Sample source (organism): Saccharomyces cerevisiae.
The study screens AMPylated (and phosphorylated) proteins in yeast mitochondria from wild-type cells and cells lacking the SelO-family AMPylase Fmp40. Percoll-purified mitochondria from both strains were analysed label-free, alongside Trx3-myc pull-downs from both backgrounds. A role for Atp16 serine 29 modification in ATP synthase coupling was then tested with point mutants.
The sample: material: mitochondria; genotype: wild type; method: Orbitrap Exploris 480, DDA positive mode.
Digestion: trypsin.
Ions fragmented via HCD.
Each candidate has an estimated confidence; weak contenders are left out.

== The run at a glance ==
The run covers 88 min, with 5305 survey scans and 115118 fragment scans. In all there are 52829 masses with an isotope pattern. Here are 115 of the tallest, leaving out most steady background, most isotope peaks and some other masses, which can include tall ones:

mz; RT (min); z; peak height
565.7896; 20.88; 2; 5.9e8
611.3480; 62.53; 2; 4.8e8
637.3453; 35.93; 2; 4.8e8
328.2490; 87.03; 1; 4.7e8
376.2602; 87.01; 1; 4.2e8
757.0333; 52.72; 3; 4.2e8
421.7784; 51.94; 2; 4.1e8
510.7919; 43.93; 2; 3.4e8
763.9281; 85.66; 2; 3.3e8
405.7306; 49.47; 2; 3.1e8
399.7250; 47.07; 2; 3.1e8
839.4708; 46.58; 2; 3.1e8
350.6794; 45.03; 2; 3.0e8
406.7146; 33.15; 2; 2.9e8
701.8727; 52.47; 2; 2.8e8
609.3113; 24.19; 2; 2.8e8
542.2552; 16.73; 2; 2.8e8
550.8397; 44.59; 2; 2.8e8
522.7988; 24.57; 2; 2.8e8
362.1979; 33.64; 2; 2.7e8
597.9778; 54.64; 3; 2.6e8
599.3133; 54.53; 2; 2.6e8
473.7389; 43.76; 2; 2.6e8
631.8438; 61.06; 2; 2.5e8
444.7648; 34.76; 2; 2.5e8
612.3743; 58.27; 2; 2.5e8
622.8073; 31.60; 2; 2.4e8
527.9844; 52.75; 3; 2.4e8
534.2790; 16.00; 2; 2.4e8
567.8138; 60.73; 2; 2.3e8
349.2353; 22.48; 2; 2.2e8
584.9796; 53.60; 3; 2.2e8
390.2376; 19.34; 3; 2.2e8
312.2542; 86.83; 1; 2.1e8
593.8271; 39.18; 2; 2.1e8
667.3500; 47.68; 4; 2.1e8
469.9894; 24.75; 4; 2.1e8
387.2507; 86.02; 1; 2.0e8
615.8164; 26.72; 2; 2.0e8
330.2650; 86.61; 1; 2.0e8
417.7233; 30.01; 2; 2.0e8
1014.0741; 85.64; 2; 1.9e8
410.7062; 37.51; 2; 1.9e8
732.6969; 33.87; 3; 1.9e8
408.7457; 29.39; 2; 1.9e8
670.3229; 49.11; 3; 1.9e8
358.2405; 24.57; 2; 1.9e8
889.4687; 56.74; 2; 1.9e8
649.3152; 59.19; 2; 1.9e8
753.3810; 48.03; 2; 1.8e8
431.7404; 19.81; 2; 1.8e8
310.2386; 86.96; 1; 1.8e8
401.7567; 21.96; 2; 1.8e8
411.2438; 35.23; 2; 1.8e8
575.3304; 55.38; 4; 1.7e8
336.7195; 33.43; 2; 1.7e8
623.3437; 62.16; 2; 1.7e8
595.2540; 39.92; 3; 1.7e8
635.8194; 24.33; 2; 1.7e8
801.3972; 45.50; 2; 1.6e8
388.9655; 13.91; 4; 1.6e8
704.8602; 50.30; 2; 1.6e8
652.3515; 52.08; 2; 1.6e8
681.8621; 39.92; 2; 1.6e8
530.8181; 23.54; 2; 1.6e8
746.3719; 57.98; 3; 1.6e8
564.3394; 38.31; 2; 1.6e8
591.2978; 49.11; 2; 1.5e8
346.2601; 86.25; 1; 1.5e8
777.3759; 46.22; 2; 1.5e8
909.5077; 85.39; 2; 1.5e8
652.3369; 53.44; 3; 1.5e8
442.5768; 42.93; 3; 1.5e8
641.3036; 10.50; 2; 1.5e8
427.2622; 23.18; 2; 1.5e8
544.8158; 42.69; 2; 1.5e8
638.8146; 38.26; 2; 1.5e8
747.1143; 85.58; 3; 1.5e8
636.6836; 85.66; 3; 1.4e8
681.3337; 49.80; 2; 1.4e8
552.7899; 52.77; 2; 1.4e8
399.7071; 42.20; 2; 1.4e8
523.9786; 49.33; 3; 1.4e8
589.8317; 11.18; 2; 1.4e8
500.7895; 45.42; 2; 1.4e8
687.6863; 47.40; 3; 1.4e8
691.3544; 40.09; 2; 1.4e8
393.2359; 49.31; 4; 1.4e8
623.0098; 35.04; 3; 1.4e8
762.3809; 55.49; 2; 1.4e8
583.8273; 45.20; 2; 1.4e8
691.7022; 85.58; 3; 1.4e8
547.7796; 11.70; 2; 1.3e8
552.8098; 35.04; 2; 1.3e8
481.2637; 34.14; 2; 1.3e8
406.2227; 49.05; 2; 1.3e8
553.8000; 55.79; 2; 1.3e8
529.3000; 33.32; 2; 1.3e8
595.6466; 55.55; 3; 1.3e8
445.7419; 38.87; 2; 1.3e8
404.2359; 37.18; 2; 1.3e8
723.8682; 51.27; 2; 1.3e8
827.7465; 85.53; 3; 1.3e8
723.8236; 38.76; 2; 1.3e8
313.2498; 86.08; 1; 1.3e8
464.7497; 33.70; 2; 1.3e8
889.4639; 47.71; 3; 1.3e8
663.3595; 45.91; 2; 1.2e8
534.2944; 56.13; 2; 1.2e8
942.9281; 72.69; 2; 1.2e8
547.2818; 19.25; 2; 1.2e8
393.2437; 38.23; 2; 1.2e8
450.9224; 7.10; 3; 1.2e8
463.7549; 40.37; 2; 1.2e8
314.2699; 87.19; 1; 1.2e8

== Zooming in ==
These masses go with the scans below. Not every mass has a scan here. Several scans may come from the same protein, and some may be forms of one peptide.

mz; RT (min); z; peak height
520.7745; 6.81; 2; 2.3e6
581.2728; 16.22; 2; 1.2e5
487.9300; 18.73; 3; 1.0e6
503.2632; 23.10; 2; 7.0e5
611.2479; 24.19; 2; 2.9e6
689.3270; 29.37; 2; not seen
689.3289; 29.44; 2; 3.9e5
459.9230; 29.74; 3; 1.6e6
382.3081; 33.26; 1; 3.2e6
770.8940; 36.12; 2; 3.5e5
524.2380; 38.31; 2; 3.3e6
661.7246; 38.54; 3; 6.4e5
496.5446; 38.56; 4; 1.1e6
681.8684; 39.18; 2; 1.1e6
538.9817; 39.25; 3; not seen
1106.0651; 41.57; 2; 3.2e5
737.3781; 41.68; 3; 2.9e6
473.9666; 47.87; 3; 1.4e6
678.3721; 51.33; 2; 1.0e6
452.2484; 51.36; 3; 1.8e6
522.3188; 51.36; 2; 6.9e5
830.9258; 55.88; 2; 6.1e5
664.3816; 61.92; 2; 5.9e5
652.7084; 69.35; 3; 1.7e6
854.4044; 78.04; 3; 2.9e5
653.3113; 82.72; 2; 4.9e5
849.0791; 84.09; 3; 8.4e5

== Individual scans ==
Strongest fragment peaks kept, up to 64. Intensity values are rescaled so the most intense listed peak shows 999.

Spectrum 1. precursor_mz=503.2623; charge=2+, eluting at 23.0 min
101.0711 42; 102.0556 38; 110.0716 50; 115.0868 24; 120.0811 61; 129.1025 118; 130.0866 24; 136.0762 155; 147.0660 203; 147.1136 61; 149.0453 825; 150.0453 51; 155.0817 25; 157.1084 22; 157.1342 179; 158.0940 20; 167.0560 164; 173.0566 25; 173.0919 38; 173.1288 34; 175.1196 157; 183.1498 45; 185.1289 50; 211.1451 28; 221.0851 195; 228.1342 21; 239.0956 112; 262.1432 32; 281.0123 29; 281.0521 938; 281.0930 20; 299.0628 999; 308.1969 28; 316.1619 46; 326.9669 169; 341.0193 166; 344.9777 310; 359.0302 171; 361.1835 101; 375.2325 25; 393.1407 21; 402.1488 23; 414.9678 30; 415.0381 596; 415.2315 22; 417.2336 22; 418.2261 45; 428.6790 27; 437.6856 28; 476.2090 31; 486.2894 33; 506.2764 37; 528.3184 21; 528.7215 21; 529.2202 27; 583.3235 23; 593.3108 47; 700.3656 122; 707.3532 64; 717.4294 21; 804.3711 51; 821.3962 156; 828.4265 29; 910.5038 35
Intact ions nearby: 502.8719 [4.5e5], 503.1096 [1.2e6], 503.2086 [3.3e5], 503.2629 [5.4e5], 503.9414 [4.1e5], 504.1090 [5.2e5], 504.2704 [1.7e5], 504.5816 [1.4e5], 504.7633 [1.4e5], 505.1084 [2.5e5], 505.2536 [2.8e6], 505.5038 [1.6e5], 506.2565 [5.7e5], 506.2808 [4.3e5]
Peaks accounted for:
ion	m/z
a2	157.1342
y1	175.1196
y7	821.3962
y6	707.3532
y7-NH3	804.3711
b2	185.1289
y5	593.3108
y4	506.2764
y3	375.2325
y1-H2O	157.1084
y1-NH3	158.0940
What it could be:
1. ALNNSMLSR [very likely]

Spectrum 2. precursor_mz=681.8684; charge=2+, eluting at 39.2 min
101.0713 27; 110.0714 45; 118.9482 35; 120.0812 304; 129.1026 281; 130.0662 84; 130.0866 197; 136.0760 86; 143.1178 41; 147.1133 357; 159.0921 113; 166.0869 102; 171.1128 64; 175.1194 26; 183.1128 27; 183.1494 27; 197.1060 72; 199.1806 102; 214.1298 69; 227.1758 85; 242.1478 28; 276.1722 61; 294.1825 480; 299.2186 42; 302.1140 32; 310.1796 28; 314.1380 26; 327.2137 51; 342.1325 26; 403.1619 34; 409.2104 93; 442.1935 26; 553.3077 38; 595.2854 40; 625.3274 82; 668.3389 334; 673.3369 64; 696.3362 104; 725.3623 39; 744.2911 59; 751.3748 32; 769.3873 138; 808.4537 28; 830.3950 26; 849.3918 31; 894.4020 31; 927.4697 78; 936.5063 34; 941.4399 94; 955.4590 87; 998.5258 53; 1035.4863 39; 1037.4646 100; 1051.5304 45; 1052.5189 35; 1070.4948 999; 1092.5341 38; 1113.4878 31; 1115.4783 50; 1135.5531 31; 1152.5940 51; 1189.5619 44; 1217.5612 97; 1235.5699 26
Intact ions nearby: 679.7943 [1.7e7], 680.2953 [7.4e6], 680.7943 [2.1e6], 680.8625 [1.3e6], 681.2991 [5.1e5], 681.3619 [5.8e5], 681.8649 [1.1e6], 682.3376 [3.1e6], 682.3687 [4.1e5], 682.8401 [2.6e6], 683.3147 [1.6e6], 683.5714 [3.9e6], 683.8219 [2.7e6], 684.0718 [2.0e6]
Peaks accounted for:
ion	m/z
b3-H2O	294.1825
y1	147.1133
y1-H2O	129.1026
y1-NH3	130.0866
b4-H2O	409.2104
Imm-Y	136.0760
y11²⁺	625.3274
y10	1152.5940
y9	1051.5304
y8	936.5063
y10-NH3	1135.5531
y7	808.4537
y2	310.1796
a2	183.1494
Imm-Q	101.0713
internal-PTD	314.1380
internal-PTDQ	442.1935
What it could be:
1. IPTDQASLINYK [near certain]

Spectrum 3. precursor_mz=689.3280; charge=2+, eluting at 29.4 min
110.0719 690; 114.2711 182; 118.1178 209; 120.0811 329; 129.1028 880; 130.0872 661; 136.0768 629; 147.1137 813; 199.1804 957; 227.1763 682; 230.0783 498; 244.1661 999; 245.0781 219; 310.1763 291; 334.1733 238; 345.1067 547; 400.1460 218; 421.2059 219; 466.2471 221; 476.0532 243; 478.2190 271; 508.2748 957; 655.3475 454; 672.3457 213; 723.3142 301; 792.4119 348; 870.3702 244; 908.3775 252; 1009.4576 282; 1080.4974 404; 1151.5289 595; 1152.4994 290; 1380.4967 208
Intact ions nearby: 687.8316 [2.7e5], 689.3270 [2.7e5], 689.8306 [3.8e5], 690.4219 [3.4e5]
Peaks accounted for:
ion	m/z
y4	508.2748
y1-H2O	129.1028
y1	147.1137
Imm-H	110.0719
y1-NH3	130.0872
Imm-Y	136.0768
b3	345.1067
b2	230.0783
y5	655.3475
y6	792.4119
Imm-F	120.0811
b6	723.3142
y2	310.1763
b7	870.3702
What it could be:
1. NDDLQHFPTYK [near certain]

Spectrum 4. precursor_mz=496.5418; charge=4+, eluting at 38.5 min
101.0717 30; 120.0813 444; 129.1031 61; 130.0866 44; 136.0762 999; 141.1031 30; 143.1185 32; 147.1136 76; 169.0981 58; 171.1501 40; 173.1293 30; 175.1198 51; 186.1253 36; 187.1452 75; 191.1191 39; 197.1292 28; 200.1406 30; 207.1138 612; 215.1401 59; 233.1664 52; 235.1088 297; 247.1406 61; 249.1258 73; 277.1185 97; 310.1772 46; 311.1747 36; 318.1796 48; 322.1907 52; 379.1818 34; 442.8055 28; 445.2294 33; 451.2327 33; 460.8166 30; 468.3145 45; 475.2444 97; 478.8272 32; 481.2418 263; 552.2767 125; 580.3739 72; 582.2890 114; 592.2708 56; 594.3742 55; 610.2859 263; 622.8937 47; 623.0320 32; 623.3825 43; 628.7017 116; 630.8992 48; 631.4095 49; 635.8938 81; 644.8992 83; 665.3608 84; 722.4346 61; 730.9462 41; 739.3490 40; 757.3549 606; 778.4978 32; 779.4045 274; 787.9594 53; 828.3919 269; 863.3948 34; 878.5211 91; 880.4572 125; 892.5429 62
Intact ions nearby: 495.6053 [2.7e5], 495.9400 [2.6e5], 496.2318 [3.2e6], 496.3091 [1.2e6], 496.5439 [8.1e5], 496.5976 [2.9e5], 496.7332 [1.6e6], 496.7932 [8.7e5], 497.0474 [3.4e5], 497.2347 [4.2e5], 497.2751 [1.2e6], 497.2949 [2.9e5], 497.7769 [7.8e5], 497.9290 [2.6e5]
Peaks accounted for:
ion	m/z
Imm-Y	136.0762
y16³⁺	628.7017
y5	582.2890
b11²⁺	644.8992
b11-H2O²⁺	635.8938
y1	147.1136
y1-H2O	129.1031
b10²⁺	594.3742
y2	310.1772
y1-NH3	130.0866
a2	186.1253
Imm-Q	101.0717
What it could be:
1. VNRPIQLRPITLSANYK [very likely]

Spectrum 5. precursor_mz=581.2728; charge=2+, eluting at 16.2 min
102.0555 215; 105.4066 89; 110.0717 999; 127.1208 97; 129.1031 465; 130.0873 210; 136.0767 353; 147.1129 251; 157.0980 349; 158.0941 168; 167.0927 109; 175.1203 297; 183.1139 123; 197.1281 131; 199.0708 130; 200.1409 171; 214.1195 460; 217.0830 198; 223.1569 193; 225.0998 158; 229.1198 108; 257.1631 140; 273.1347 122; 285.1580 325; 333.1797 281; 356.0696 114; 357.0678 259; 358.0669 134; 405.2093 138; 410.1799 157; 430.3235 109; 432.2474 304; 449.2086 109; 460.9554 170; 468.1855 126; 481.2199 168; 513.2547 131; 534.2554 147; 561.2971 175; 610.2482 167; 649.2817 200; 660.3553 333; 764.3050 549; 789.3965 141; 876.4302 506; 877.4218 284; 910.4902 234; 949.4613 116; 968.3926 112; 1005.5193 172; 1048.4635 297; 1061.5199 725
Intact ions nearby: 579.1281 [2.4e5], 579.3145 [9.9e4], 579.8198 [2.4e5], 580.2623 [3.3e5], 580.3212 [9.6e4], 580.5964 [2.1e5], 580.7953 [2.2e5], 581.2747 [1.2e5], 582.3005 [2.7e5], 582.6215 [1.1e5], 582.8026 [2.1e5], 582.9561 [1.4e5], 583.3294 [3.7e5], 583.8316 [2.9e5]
Peaks accounted for:
ion	m/z
y6	764.3050
b3	285.1580
y1	175.1203
y9	1048.4635
Imm-E	102.0555
y5	649.2817
y1-NH3	158.0941
y4	534.2554
a3	257.1631
y3	405.2093
What it could be:
1. LGNIDDETER [near certain]

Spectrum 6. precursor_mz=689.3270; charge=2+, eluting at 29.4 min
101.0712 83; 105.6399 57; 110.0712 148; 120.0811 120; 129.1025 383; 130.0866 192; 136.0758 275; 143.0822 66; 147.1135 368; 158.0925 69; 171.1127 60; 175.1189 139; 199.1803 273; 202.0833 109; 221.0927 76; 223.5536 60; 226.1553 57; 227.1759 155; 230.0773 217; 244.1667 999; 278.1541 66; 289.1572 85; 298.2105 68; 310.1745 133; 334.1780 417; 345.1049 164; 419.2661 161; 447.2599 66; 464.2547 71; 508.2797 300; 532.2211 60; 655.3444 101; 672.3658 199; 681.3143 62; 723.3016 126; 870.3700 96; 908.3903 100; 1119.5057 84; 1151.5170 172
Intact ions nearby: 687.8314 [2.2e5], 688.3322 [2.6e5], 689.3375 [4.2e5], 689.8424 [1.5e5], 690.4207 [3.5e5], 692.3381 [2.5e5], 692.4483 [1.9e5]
Same precursor as scan 3 and at about the same time. Recurring here: scan 3's b2, b3, b6, b7, y1, y2, y4 and y5.
Peaks accounted for:
ion	m/z
y1-H2O	129.1025
y1	147.1135
y4	508.2797
Imm-Y	136.0758
b2	230.0773
y1-NH3	130.0866
b3	345.1049
Imm-H	110.0712
y2	310.1745
b6	723.3016
Imm-F	120.0811
a2	202.0833
y5	655.3444
b7	870.3700
Imm-Q	101.0712
What it could be:
1. NDDLQHFPTYK [near certain]

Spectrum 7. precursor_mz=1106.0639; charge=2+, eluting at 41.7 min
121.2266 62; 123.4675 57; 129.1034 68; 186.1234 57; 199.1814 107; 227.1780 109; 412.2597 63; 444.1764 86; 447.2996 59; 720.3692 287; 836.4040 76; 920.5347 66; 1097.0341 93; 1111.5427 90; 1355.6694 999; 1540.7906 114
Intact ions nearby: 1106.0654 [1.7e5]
Peaks accounted for:
ion	m/z
y12	1355.6694
y7	720.3692
y14	1540.7906
b2	227.1780
a2	199.1814
y10	1111.5427
internal-ANEE	444.1764
b4	412.2597
internal-GK	186.1234
What it could be:
1. ILANEEGKPFYLDANSATTR as its M+1 isotope [very likely]

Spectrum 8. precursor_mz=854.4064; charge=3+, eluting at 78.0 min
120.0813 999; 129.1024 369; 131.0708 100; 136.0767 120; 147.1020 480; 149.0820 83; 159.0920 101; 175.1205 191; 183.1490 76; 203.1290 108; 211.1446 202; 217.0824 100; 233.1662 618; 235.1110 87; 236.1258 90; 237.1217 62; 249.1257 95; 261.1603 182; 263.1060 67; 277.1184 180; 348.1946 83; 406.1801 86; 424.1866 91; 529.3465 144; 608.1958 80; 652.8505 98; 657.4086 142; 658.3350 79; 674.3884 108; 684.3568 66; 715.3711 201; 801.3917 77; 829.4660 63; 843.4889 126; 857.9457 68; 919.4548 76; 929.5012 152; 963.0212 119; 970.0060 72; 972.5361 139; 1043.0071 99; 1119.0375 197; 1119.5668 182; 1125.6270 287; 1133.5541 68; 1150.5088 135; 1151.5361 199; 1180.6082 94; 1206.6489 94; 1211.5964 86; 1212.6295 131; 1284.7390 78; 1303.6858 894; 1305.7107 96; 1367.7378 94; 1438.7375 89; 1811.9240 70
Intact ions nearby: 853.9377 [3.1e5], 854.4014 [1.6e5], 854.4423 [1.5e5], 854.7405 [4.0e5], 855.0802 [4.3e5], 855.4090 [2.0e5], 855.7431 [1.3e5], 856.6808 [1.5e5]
Peaks accounted for:
ion	m/z
Imm-F	120.0813
y10	1303.6858
a2	233.1662
y1	175.1205
b2	261.1603
internal-FE	277.1184
y4	529.3465
y5	657.4086
y7	972.5361
y6	843.4889
Imm-W	159.0920
internal-SE	217.0824
y16²⁺	1043.0071
internal-FE-CO	249.1257
y9	1206.6489
internal-FS	235.1110
b3	348.1946
internal-DF	263.1060
What it could be:
1. LFSEM[Oxidation]DEDFKPSFEWQQLIR [near certain]

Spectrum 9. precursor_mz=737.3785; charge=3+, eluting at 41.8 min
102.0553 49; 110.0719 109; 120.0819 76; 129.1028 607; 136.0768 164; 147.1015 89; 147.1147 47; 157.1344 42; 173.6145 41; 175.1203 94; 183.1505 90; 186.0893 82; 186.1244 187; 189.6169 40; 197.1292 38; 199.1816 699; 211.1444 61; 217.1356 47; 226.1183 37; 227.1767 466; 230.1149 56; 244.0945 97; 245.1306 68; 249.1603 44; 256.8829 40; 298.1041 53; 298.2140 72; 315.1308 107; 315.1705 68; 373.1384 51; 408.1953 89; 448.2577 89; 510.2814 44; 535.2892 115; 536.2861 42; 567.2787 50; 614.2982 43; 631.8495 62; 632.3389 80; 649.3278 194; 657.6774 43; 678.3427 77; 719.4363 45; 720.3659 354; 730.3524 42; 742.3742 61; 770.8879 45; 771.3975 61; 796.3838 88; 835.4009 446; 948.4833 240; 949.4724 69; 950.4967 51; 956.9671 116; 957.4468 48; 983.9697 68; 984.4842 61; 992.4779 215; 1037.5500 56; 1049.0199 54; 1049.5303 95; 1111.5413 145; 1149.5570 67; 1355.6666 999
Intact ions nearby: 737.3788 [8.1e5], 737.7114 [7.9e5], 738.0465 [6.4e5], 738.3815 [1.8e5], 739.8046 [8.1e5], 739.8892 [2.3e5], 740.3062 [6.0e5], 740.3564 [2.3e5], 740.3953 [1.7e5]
Peaks accounted for:
ion	m/z
y12	1355.6666
a2	199.1816
b2	227.1767
y8	835.4009
y7	720.3659
y9	948.4833
y18²⁺	992.4779
y6	649.3278
internal-GK	186.1244
Imm-Y	136.0768
y10	1111.5413
y17²⁺	956.9671
y5	535.2892
internal-ANE	315.1308
internal-NE	244.0945
y19²⁺ 13C	1049.5303
y1	175.1203
internal-PFY	408.1953
y4	448.2577
internal-AN	186.0893
y12²⁺	678.3427
Imm-F	120.0819
b3	298.2140
internal-PF	245.1306
internal-EGK	315.1705
y18-NH3²⁺	983.9697
y13²⁺	742.3742
y19²⁺	1049.0199
internal-NEE	373.1384
Imm-E	102.0553
internal-PF-CO	217.1356
y14²⁺	770.8879
internal-KPFY	536.2861
What it could be:
1. ILANEEGKPFYLDANSATTR [near certain]

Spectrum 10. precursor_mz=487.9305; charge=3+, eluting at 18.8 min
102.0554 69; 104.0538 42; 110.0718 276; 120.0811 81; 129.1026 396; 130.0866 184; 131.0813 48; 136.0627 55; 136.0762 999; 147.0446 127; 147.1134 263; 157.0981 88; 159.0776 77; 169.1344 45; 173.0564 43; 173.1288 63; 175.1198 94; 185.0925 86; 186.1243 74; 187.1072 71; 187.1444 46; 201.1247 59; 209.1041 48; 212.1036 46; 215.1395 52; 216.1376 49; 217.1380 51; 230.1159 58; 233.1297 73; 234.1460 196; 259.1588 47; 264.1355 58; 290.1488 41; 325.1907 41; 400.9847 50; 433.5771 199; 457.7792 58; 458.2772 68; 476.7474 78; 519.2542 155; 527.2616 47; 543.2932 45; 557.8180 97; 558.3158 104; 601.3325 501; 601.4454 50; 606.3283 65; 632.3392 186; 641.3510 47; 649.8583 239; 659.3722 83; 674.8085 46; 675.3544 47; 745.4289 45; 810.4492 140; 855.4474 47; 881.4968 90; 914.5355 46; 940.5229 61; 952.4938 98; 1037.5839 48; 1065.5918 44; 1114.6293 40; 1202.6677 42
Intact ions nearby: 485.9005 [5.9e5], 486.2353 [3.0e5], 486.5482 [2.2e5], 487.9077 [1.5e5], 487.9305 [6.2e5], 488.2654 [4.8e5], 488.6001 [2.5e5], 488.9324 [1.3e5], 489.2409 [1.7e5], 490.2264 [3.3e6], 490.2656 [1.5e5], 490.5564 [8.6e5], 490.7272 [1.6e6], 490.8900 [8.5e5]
Peaks accounted for:
ion	m/z
Imm-Y	136.0762
y11²⁺	601.3325
y1-H2O	129.1026
y1	147.1134
y12²⁺	649.8583
y12³⁺	433.5771
y2	234.1460
y1-NH3	130.0866
y10²⁺ 13C	558.3158
y10²⁺	557.8180
internal-PS-CO	157.0981
internal-PS	185.0925
y6	659.3722
internal-SA	159.0776
a2	233.1297
Imm-E	102.0554
y8²⁺ 13C	458.2772
internal-LS-CO	173.1288
internal-LS	201.1247
y8²⁺	457.7792
y2-H2O	216.1376
internal-SA-CO	131.0813
y8	914.5355
y10	1114.6293
What it could be:
1. YPSAEVRPSQLSK [near certain]

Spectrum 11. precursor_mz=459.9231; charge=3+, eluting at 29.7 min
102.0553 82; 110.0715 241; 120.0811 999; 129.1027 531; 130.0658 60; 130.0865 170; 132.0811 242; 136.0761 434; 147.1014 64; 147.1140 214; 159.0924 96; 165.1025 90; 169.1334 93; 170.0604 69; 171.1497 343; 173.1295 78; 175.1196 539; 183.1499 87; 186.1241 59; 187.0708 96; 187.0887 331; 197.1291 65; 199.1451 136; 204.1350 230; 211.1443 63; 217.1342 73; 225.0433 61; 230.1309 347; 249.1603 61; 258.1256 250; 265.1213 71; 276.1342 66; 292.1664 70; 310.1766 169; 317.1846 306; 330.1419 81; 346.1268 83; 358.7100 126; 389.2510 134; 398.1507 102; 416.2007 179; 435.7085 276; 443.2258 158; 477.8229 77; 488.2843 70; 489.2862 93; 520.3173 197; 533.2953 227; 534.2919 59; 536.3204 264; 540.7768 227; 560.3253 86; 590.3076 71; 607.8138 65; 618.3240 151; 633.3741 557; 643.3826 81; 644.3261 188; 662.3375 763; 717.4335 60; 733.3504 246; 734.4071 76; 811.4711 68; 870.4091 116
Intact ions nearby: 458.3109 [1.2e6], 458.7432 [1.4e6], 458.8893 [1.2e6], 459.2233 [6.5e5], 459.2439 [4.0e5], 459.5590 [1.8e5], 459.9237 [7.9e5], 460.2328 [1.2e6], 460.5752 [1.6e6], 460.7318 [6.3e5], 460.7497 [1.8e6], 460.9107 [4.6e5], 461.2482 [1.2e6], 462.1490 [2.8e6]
Peaks accounted for:
ion	m/z
y1	175.1196
a2	171.1497
y7²⁺	435.7085
y6	733.3504
Imm-H	110.0715
y9²⁺	540.7768
y5	618.3240
b2	199.1451
y7	870.4091
Imm-E	102.0553
y10²⁺	590.3076
What it could be:
1. VVVPLHN[Deamidated]SINER [near certain]

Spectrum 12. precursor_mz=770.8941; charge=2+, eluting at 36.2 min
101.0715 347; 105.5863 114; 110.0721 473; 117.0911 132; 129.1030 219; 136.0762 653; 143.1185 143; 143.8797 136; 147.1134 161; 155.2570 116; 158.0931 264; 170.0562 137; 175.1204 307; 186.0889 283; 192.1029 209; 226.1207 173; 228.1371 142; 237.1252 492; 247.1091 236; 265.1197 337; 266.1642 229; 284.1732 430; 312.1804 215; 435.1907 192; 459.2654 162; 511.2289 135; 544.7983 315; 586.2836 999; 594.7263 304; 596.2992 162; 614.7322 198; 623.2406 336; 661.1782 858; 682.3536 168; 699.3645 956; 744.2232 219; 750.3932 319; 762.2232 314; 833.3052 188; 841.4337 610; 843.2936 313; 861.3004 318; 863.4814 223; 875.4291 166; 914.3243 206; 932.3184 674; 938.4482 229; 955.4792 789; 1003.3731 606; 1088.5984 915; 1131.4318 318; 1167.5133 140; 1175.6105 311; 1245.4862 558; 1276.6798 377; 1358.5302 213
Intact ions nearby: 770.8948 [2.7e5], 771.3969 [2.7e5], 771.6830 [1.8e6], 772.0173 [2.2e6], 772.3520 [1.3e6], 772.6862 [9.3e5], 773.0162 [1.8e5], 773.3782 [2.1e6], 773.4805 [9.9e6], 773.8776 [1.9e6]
Peaks accounted for:
ion	m/z
y9	1088.5984
Imm-Y	136.0762
a2	237.1252
y11	1276.6798
Imm-Q	101.0715
b2	265.1197
y6	750.3932
y9²⁺	544.7983
y10	1175.6105
y1	175.1204
y1-NH3	158.0931
b2-H2O	247.1091
y7	863.4814
b4-H2O	435.1907
y4	459.2654
What it could be:
1. YTTSPQLYQGLNR [near certain]

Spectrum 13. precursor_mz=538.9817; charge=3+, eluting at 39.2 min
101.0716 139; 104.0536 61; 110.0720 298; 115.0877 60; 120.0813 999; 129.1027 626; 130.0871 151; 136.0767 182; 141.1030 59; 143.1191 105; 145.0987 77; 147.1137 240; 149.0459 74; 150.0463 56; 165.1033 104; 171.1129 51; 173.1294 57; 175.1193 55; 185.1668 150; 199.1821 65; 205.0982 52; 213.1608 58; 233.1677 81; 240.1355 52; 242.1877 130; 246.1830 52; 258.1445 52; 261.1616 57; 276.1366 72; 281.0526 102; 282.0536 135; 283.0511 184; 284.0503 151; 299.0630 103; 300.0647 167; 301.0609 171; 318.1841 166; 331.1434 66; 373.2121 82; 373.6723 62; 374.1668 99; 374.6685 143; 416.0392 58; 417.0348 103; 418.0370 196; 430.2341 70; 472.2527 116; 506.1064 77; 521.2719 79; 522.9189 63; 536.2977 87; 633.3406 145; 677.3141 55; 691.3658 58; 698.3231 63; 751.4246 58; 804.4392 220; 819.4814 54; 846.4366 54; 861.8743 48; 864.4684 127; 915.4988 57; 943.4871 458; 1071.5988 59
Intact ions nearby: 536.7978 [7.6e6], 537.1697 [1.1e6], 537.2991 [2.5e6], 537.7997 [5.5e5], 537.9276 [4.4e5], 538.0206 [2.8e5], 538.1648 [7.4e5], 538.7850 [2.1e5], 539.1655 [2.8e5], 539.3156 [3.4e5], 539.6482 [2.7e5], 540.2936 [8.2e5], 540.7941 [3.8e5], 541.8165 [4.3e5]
Peaks accounted for:
ion	m/z
Imm-F	120.0813
y1-H2O	129.1027
y9	943.4871
y1	147.1137
b3	318.1841
y1-NH3	130.0871
Imm-Q	101.0716
y9²⁺	472.2527
a2	143.1191
y10²⁺	536.2977
y10	1071.5988
y14²⁺	751.4246
y8	846.4366
y2	246.1830
b2	171.1129
What it could be:
1. LGFILKPSNQEAAVK [near certain]

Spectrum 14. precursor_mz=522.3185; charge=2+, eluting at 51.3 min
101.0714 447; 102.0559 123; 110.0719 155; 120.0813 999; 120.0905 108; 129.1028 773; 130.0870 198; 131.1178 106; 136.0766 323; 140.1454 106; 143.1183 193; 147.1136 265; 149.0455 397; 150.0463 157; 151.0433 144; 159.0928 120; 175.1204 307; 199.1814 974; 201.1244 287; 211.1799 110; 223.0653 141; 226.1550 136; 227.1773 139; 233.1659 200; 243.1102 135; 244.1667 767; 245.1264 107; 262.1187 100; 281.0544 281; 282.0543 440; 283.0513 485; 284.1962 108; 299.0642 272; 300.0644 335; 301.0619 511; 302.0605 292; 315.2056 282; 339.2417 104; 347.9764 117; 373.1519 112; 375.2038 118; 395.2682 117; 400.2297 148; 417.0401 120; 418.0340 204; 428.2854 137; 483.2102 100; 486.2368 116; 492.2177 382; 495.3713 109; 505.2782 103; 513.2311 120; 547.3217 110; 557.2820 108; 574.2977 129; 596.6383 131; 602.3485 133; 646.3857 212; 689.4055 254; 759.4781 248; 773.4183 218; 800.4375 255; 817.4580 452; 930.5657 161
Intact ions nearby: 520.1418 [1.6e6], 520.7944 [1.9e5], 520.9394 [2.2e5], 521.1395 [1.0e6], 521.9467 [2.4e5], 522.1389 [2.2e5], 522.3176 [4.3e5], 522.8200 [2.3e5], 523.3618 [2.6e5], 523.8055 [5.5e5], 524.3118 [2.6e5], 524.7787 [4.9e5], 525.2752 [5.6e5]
Peaks accounted for:
ion	m/z
Imm-F	120.0813
a2	199.1814
y1-H2O	129.1028
y2	244.1667
y7	817.4580
Imm-Q	101.0714
y3	315.2056
y1	147.1136
y7-NH3	800.4375
y6	689.4055
y1-NH3	130.0870
b2	227.1773
y4	428.2854
y2-H2O	226.1550
internal-NFL	375.2038
What it could be:
1. LLQNFLAPK [near certain]

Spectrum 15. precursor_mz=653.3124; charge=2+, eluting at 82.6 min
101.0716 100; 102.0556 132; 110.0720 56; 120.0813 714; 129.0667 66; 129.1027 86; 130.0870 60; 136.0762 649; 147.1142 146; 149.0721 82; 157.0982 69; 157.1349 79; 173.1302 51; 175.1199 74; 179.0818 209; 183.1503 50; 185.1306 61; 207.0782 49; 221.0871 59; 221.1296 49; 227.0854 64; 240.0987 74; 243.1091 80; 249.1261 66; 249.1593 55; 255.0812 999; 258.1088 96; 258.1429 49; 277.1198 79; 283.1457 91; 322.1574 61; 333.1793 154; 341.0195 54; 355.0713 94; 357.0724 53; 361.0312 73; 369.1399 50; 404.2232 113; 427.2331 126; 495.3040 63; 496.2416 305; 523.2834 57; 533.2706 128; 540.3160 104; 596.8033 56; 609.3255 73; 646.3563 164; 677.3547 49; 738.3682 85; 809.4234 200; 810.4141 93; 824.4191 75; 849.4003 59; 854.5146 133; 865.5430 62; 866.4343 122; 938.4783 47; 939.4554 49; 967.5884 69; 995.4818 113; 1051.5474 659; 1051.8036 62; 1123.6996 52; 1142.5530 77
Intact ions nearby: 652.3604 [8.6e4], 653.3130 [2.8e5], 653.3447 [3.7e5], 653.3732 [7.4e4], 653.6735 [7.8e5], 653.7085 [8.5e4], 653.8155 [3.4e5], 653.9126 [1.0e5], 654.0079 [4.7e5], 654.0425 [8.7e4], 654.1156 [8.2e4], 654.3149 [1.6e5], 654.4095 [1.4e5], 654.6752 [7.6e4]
Peaks accounted for:
ion	m/z
Imm-F	120.0813
Imm-Y	136.0762
y4	496.2416
y3	333.1793
y1	147.1142
Imm-E	102.0556
y7	866.4343
y8	995.4818
Imm-Q	101.0716
a2	283.1457
y1-H2O	129.1027
y6	738.3682
y9	1142.5530
y5	609.3255
y1-NH3	130.0870
y7-NH3	849.4003
y2-H2O	258.1429
What it could be:
1. YFEQEIYGEK [very likely]

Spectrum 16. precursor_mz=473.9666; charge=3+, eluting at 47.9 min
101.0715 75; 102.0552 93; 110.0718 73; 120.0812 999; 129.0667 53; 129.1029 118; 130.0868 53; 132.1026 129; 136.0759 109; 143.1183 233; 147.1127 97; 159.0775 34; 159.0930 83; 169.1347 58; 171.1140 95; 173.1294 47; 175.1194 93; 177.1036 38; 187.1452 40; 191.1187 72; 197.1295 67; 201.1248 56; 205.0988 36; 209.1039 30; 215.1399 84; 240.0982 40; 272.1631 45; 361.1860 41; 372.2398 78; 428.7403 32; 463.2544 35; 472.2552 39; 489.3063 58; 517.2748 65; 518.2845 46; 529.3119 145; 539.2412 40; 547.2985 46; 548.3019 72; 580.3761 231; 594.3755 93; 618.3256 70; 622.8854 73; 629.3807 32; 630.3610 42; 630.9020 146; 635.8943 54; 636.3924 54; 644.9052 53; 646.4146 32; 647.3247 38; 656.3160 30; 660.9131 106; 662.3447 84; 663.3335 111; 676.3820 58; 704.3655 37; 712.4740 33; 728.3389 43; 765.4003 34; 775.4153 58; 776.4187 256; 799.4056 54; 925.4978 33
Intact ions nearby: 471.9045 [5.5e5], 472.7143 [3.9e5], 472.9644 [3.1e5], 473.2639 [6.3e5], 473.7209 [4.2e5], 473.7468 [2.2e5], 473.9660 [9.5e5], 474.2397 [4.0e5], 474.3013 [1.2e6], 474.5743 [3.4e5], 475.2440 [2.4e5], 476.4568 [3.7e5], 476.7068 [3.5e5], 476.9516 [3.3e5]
Peaks accounted for:
ion	m/z
y1	132.1026
y11²⁺	660.9131
b10²⁺	594.3755
y2-H2O	215.1399
Imm-Q	101.0715
b8²⁺	489.3063
b11-NH3²⁺	636.3924
b11-H2O²⁺	635.8943
b11²⁺	644.9052
b3-NH3²⁺	177.1036
y6	712.4740
What it could be:
1. VNRPIQLRPITL [likely]

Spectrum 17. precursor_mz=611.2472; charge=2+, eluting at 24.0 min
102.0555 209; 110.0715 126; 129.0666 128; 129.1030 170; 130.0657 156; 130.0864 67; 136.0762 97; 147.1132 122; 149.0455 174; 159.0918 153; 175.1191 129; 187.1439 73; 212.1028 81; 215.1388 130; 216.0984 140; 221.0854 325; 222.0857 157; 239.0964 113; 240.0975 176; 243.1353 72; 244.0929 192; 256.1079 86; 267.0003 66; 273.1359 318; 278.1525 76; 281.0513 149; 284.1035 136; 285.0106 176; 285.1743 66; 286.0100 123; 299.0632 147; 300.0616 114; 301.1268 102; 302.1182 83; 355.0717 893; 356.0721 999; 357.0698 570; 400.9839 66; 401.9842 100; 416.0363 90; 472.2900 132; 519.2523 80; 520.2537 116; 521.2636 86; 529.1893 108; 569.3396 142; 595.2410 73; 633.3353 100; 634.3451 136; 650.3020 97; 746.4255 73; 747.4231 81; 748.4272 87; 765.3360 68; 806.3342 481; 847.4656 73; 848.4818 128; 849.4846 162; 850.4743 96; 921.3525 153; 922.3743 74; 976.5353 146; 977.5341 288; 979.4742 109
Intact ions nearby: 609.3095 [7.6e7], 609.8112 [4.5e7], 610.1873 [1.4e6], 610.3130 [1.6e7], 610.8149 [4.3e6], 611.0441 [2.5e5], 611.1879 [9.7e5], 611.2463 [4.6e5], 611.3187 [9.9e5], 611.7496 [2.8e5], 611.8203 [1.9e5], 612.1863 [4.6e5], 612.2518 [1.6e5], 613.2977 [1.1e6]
Peaks accounted for:
ion	m/z
y7	806.3342
a2	273.1359
y1-H2O	129.1030
Imm-W	159.0918
y8	921.3525
b2-NH3	284.1035
y1	147.1132
b2	301.1268
y2	278.1525
y5	595.2410
y1-NH3	130.0864
What it could be:
1. NWDPNSDDMK [near certain]

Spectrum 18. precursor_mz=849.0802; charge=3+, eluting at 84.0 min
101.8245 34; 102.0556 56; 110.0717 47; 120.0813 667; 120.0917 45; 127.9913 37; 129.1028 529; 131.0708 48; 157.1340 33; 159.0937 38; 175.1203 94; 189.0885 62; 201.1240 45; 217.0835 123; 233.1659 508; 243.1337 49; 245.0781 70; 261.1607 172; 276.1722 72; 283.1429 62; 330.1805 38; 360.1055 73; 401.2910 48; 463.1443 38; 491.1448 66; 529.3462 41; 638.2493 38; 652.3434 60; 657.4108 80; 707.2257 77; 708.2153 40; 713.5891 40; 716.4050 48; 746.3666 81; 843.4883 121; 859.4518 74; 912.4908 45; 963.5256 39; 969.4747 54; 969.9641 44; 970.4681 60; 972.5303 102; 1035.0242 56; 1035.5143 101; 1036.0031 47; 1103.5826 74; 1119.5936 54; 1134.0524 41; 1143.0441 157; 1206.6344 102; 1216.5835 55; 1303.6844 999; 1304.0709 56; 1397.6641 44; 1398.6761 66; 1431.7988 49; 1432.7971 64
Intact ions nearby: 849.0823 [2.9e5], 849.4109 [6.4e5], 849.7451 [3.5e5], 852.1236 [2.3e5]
Relative to scan 8, the neutral mass is about 15.98 Da lighter. Shared peaks include that scan's b2, y1, y4, y5, y6, y7, y9 and y10.
Peaks accounted for:
ion	m/z
y10	1303.6844
Imm-F	120.0813
a2	233.1659
b2	261.1607
y18²⁺	1143.0441
internal-SE	217.0835
y6	843.4883
y9	1206.6344
y7	972.5303
y1	175.1203
y5	657.4108
internal-DED	360.1055
internal-FK	276.1722
internal-DE	245.0781
internal-MDED	491.1448
y11 13C	1432.7971
internal-SE-CO	189.0885
y10²⁺	652.3434
Imm-E	102.0556
y19²⁺	1216.5835
y15²⁺	969.4747
y8	1119.5936
y11	1431.7988
y3	401.2910
y11²⁺	716.4050
y18-H2O²⁺	1134.0524
y4	529.3462
b3-H2O	330.1805
Imm-W	159.0937
What it could be:
1. LFSEMDEDFKPSFEWQQLIR [near certain]

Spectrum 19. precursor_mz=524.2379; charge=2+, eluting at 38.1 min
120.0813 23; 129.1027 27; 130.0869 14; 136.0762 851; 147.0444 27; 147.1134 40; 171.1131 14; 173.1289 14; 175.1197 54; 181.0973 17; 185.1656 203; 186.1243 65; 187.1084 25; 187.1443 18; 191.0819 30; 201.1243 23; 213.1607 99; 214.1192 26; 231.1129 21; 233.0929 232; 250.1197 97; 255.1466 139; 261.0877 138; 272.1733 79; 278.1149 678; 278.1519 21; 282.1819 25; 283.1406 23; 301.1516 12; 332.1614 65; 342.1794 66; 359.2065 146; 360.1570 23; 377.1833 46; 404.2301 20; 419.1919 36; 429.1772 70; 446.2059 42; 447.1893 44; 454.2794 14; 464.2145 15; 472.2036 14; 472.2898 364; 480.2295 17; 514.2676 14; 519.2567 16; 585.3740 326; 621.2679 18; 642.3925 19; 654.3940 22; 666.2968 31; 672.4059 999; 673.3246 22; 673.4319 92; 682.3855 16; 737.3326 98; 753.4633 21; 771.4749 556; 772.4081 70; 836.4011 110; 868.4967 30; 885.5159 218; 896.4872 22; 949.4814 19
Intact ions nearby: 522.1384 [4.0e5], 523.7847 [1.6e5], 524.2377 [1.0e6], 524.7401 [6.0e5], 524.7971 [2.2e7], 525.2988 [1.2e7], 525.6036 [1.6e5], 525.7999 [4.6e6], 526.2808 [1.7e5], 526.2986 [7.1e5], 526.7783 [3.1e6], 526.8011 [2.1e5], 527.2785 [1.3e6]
Peaks accounted for:
ion	m/z
Imm-Y	136.0762
y1	147.1134
y1-H2O	129.1027
Imm-F	120.0813
y2	278.1519
b5-H2O	621.2679
y4	480.2295
y1-NH3	130.0869
What it could be:
1. QFYEAMMK [very likely]
Another precursor seems to contribute: YNVSIISPR [z=2] - y1 175.1197, y2 272.1733, b2 278.1149, y3 359.2065, b3 377.1833, b4 464.2145, y4 472.2898, y5 585.3740, y6 672.4059, y7 771.4749, y8 885.5159

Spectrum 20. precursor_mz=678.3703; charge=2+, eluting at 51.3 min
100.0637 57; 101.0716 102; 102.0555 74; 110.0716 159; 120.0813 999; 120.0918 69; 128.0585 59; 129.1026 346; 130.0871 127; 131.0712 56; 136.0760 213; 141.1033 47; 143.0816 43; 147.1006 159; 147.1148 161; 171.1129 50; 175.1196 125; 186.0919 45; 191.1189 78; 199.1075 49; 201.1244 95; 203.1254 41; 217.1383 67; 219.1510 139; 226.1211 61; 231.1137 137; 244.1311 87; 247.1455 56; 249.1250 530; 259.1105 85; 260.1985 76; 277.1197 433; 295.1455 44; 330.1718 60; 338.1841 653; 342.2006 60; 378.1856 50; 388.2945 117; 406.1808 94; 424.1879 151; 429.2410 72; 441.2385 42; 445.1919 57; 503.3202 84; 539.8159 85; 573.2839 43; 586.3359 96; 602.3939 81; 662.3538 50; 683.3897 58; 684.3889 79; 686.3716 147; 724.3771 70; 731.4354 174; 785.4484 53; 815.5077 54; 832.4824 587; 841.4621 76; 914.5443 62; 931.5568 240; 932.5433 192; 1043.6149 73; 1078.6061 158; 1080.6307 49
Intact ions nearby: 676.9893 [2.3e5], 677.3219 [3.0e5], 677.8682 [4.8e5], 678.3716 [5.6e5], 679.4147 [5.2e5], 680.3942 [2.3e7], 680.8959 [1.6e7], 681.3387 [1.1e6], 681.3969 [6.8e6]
Peaks accounted for:
ion	m/z
Imm-F	120.0813
y7	832.4824
a2	249.1250
b2	277.1197
y1-H2O	129.1026
y8	931.5568
y6	731.4354
y1	147.1148
y9	1078.6061
b3	424.1879
internal-FV-CO	219.1510
y1-NH3	130.0871
y3	388.2945
internal-VT	201.1244
b3-H2O	406.1808
internal-DK	244.1311
b2-H2O	259.1105
y9²⁺	539.8159
y4	503.3202
y5	602.3939
y2	260.1985
a1	102.0555
internal-FV	247.1455
internal-FF	295.1455
What it could be:
1. EFFVTEVDKLK as its M+1 isotope [near certain]

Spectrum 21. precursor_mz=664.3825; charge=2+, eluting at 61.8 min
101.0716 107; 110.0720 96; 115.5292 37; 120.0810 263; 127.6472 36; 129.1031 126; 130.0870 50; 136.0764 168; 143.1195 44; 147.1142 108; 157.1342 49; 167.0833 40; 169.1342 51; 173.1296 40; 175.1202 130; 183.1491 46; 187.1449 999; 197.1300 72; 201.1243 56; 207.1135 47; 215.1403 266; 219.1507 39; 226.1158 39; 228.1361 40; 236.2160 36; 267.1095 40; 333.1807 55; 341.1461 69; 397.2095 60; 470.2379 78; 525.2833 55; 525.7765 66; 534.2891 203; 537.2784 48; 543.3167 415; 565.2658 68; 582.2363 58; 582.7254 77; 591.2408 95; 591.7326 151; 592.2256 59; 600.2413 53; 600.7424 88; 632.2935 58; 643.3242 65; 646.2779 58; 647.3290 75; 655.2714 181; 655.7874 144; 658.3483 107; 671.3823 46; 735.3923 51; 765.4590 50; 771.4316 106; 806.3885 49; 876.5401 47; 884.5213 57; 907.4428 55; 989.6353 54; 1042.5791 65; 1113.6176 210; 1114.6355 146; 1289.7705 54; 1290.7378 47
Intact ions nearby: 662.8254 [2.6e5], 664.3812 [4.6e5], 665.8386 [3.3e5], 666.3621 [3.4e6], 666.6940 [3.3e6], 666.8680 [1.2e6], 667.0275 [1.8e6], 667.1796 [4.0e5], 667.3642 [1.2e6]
Peaks accounted for:
ion	m/z
a2	187.1449
y5	543.3167
b2	215.1403
y11	1113.6176
y1-H2O	129.1031
y1	147.1142
y6	658.3483
y7	771.4316
b2-H2O	197.1300
y10	1042.5791
internal-DPLA	397.2095
y8	884.5213
y3	333.1807
y1-NH3	130.0870
What it could be:
1. TIAGTILDPLADK [near certain]

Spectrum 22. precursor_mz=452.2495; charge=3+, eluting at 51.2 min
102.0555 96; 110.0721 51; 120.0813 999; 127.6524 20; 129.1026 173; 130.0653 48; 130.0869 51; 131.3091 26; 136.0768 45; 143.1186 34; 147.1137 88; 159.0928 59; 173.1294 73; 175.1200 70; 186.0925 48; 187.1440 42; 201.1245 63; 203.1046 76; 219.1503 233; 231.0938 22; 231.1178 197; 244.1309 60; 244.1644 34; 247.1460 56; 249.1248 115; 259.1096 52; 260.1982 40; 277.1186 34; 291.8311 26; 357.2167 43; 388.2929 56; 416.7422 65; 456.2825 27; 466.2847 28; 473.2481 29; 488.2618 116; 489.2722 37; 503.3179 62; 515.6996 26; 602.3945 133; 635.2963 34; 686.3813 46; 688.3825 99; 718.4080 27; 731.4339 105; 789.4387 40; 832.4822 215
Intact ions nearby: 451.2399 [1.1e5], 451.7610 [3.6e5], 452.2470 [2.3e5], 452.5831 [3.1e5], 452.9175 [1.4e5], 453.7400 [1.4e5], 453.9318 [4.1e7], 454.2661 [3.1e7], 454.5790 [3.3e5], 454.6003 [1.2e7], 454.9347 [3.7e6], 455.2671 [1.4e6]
Peaks accounted for:
ion	m/z
Imm-F	120.0813
internal-FV-CO	219.1503
y7	832.4822
y1-H2O	129.1026
y5	602.3945
a2	249.1248
y6	731.4339
a1	102.0555
y1	147.1137
internal-VT-CO	173.1294
y7²⁺	416.7422
internal-VT	201.1245
y4	503.3179
internal-DK	244.1309
internal-FV	247.1460
y3	388.2929
b2-H2O	259.1096
y1-NH3	130.0869
y6-H2O²⁺	357.2167
y2	260.1982
b2	277.1186
y8²⁺	466.2847
internal-VDKL	456.2825
What it could be:
1. EFFVTEVDKLK [near certain]

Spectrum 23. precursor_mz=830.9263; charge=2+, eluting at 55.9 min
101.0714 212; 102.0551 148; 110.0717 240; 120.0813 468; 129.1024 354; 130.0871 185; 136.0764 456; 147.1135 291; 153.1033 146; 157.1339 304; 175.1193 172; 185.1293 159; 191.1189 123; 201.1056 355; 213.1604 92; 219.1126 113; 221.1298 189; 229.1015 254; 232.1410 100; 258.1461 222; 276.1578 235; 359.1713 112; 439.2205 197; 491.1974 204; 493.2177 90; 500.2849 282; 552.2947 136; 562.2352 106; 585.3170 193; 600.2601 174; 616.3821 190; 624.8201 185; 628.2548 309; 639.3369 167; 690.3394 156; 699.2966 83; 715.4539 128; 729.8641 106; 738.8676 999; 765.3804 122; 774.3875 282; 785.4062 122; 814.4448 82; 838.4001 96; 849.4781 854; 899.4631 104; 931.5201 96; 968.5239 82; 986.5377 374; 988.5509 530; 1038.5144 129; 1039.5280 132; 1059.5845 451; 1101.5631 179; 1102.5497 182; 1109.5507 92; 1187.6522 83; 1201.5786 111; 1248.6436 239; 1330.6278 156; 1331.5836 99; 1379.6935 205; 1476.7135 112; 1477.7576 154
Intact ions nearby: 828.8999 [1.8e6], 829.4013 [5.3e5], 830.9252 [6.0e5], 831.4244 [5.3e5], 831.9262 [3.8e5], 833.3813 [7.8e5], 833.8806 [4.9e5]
Peaks accounted for:
ion	m/z
y12²⁺	738.8676
y7	849.4781
Imm-F	120.0813
Imm-Y	136.0764
y8	986.5377
internal-PM-CO	201.1056
y1-H2O	129.1024
internal-PMFDH	628.2548
a2	157.1339
y1	147.1135
y13²⁺	774.3875
internal-PM	229.1015
Imm-H	110.0717
y10	1248.6436
y2	276.1578
y2-H2O	258.1461
internal-PMFD	491.1974
y3	439.2205
y10²⁺	624.8201
y1-NH3	130.0871
y9	1101.5631
y5	639.3369
b2	185.1293
y11²⁺	690.3394
Imm-E	102.0551
y13-H2O²⁺	765.3804
y12	1476.7135
y12-H2O²⁺	729.8641
b10	1109.5507
y8-H2O	968.5239
What it could be:
1. IAPMFDHPLSLYEK [near certain]

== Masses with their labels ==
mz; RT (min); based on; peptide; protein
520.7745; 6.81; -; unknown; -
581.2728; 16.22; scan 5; LGNIDDETER; PIF1
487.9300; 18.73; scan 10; YPSAEVRPSQLSK; CRD1
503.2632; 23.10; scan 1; ALNNSMLSR; MTQ1
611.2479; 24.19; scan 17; NWDPNSDDMK; CYT2
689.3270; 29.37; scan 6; NDDLQHFPTYK; SEN54
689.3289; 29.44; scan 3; NDDLQHFPTYK; SEN54
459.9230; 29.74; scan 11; VVVPLHN[Deamidated]SINER; CYT2
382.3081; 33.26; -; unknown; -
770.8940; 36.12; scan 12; YTTSPQLYQGLNR; SEN54
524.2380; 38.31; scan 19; QFYEAMMK; CYT2
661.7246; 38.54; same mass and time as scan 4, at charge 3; VNRPIQLRPITLSANYK; CBP2
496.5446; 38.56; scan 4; VNRPIQLRPITLSANYK; CBP2
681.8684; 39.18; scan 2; IPTDQASLINYK; CBP2
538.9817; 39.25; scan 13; LGFILKPSNQEAAVK; SEN54
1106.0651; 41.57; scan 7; ILANEEGKPFYLDANSATTR as its M+1 isotope; CBP2
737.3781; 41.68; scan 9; ILANEEGKPFYLDANSATTR; CBP2
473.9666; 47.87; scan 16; VNRPIQLRPITL (uncertain); CBP2, if the peptide is right
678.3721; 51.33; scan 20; EFFVTEVDKLK as its M+1 isotope; CBP2
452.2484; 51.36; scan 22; EFFVTEVDKLK; CBP2
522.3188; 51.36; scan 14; LLQNFLAPK; PIF1
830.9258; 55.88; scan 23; IAPMFDHPLSLYEK; CBP2
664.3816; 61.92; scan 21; TIAGTILDPLADK; CRD1
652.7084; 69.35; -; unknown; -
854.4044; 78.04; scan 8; LFSEM[Oxidation]DEDFKPSFEWQQLIR; CBP2
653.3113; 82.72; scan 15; YFEQEIYGEK; CBP2
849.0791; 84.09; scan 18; LFSEMDEDFKPSFEWQQLIR; CBP2

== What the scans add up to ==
- Scans 2, 4, 7, 8, 9, 15, 18, 20, 22 and 23: 7 peptides of Cytochrome B pre-mRNA-processing protein 2 (CBP2, P03874). These scans cover residues 104-137, 223-233, 257-276, 387-398, 512-521 and 524-540 of its 630 residues. Scan 16 may belong here too.
- Scans 3, 6, 12 and 13: 3 peptides of tRNA-splicing endonuclease subunit SEN54 (SEN54, Q02825). These scans cover residues 189-203, 250-262 and 322-332 of its 467 residues.
- Scans 5 and 14: 2 peptides of ATP-dependent DNA helicase PIF1 (PIF1, P07271). These scans cover residues 433-442 and 503-511 of its 859 residues.
- Scans 10 and 21: 2 peptides of Cardiolipin synthase (CMP-forming) (CRD1, Q07560). These scans cover residues 122-134 and 199-211 of its 283 residues.
- Scans 11, 17 and 19: 3 peptides of Holocytochrome-c1 synthase (CYT2, Q00873). These scans cover residues 85-92 and 94-115 of its 224 residues.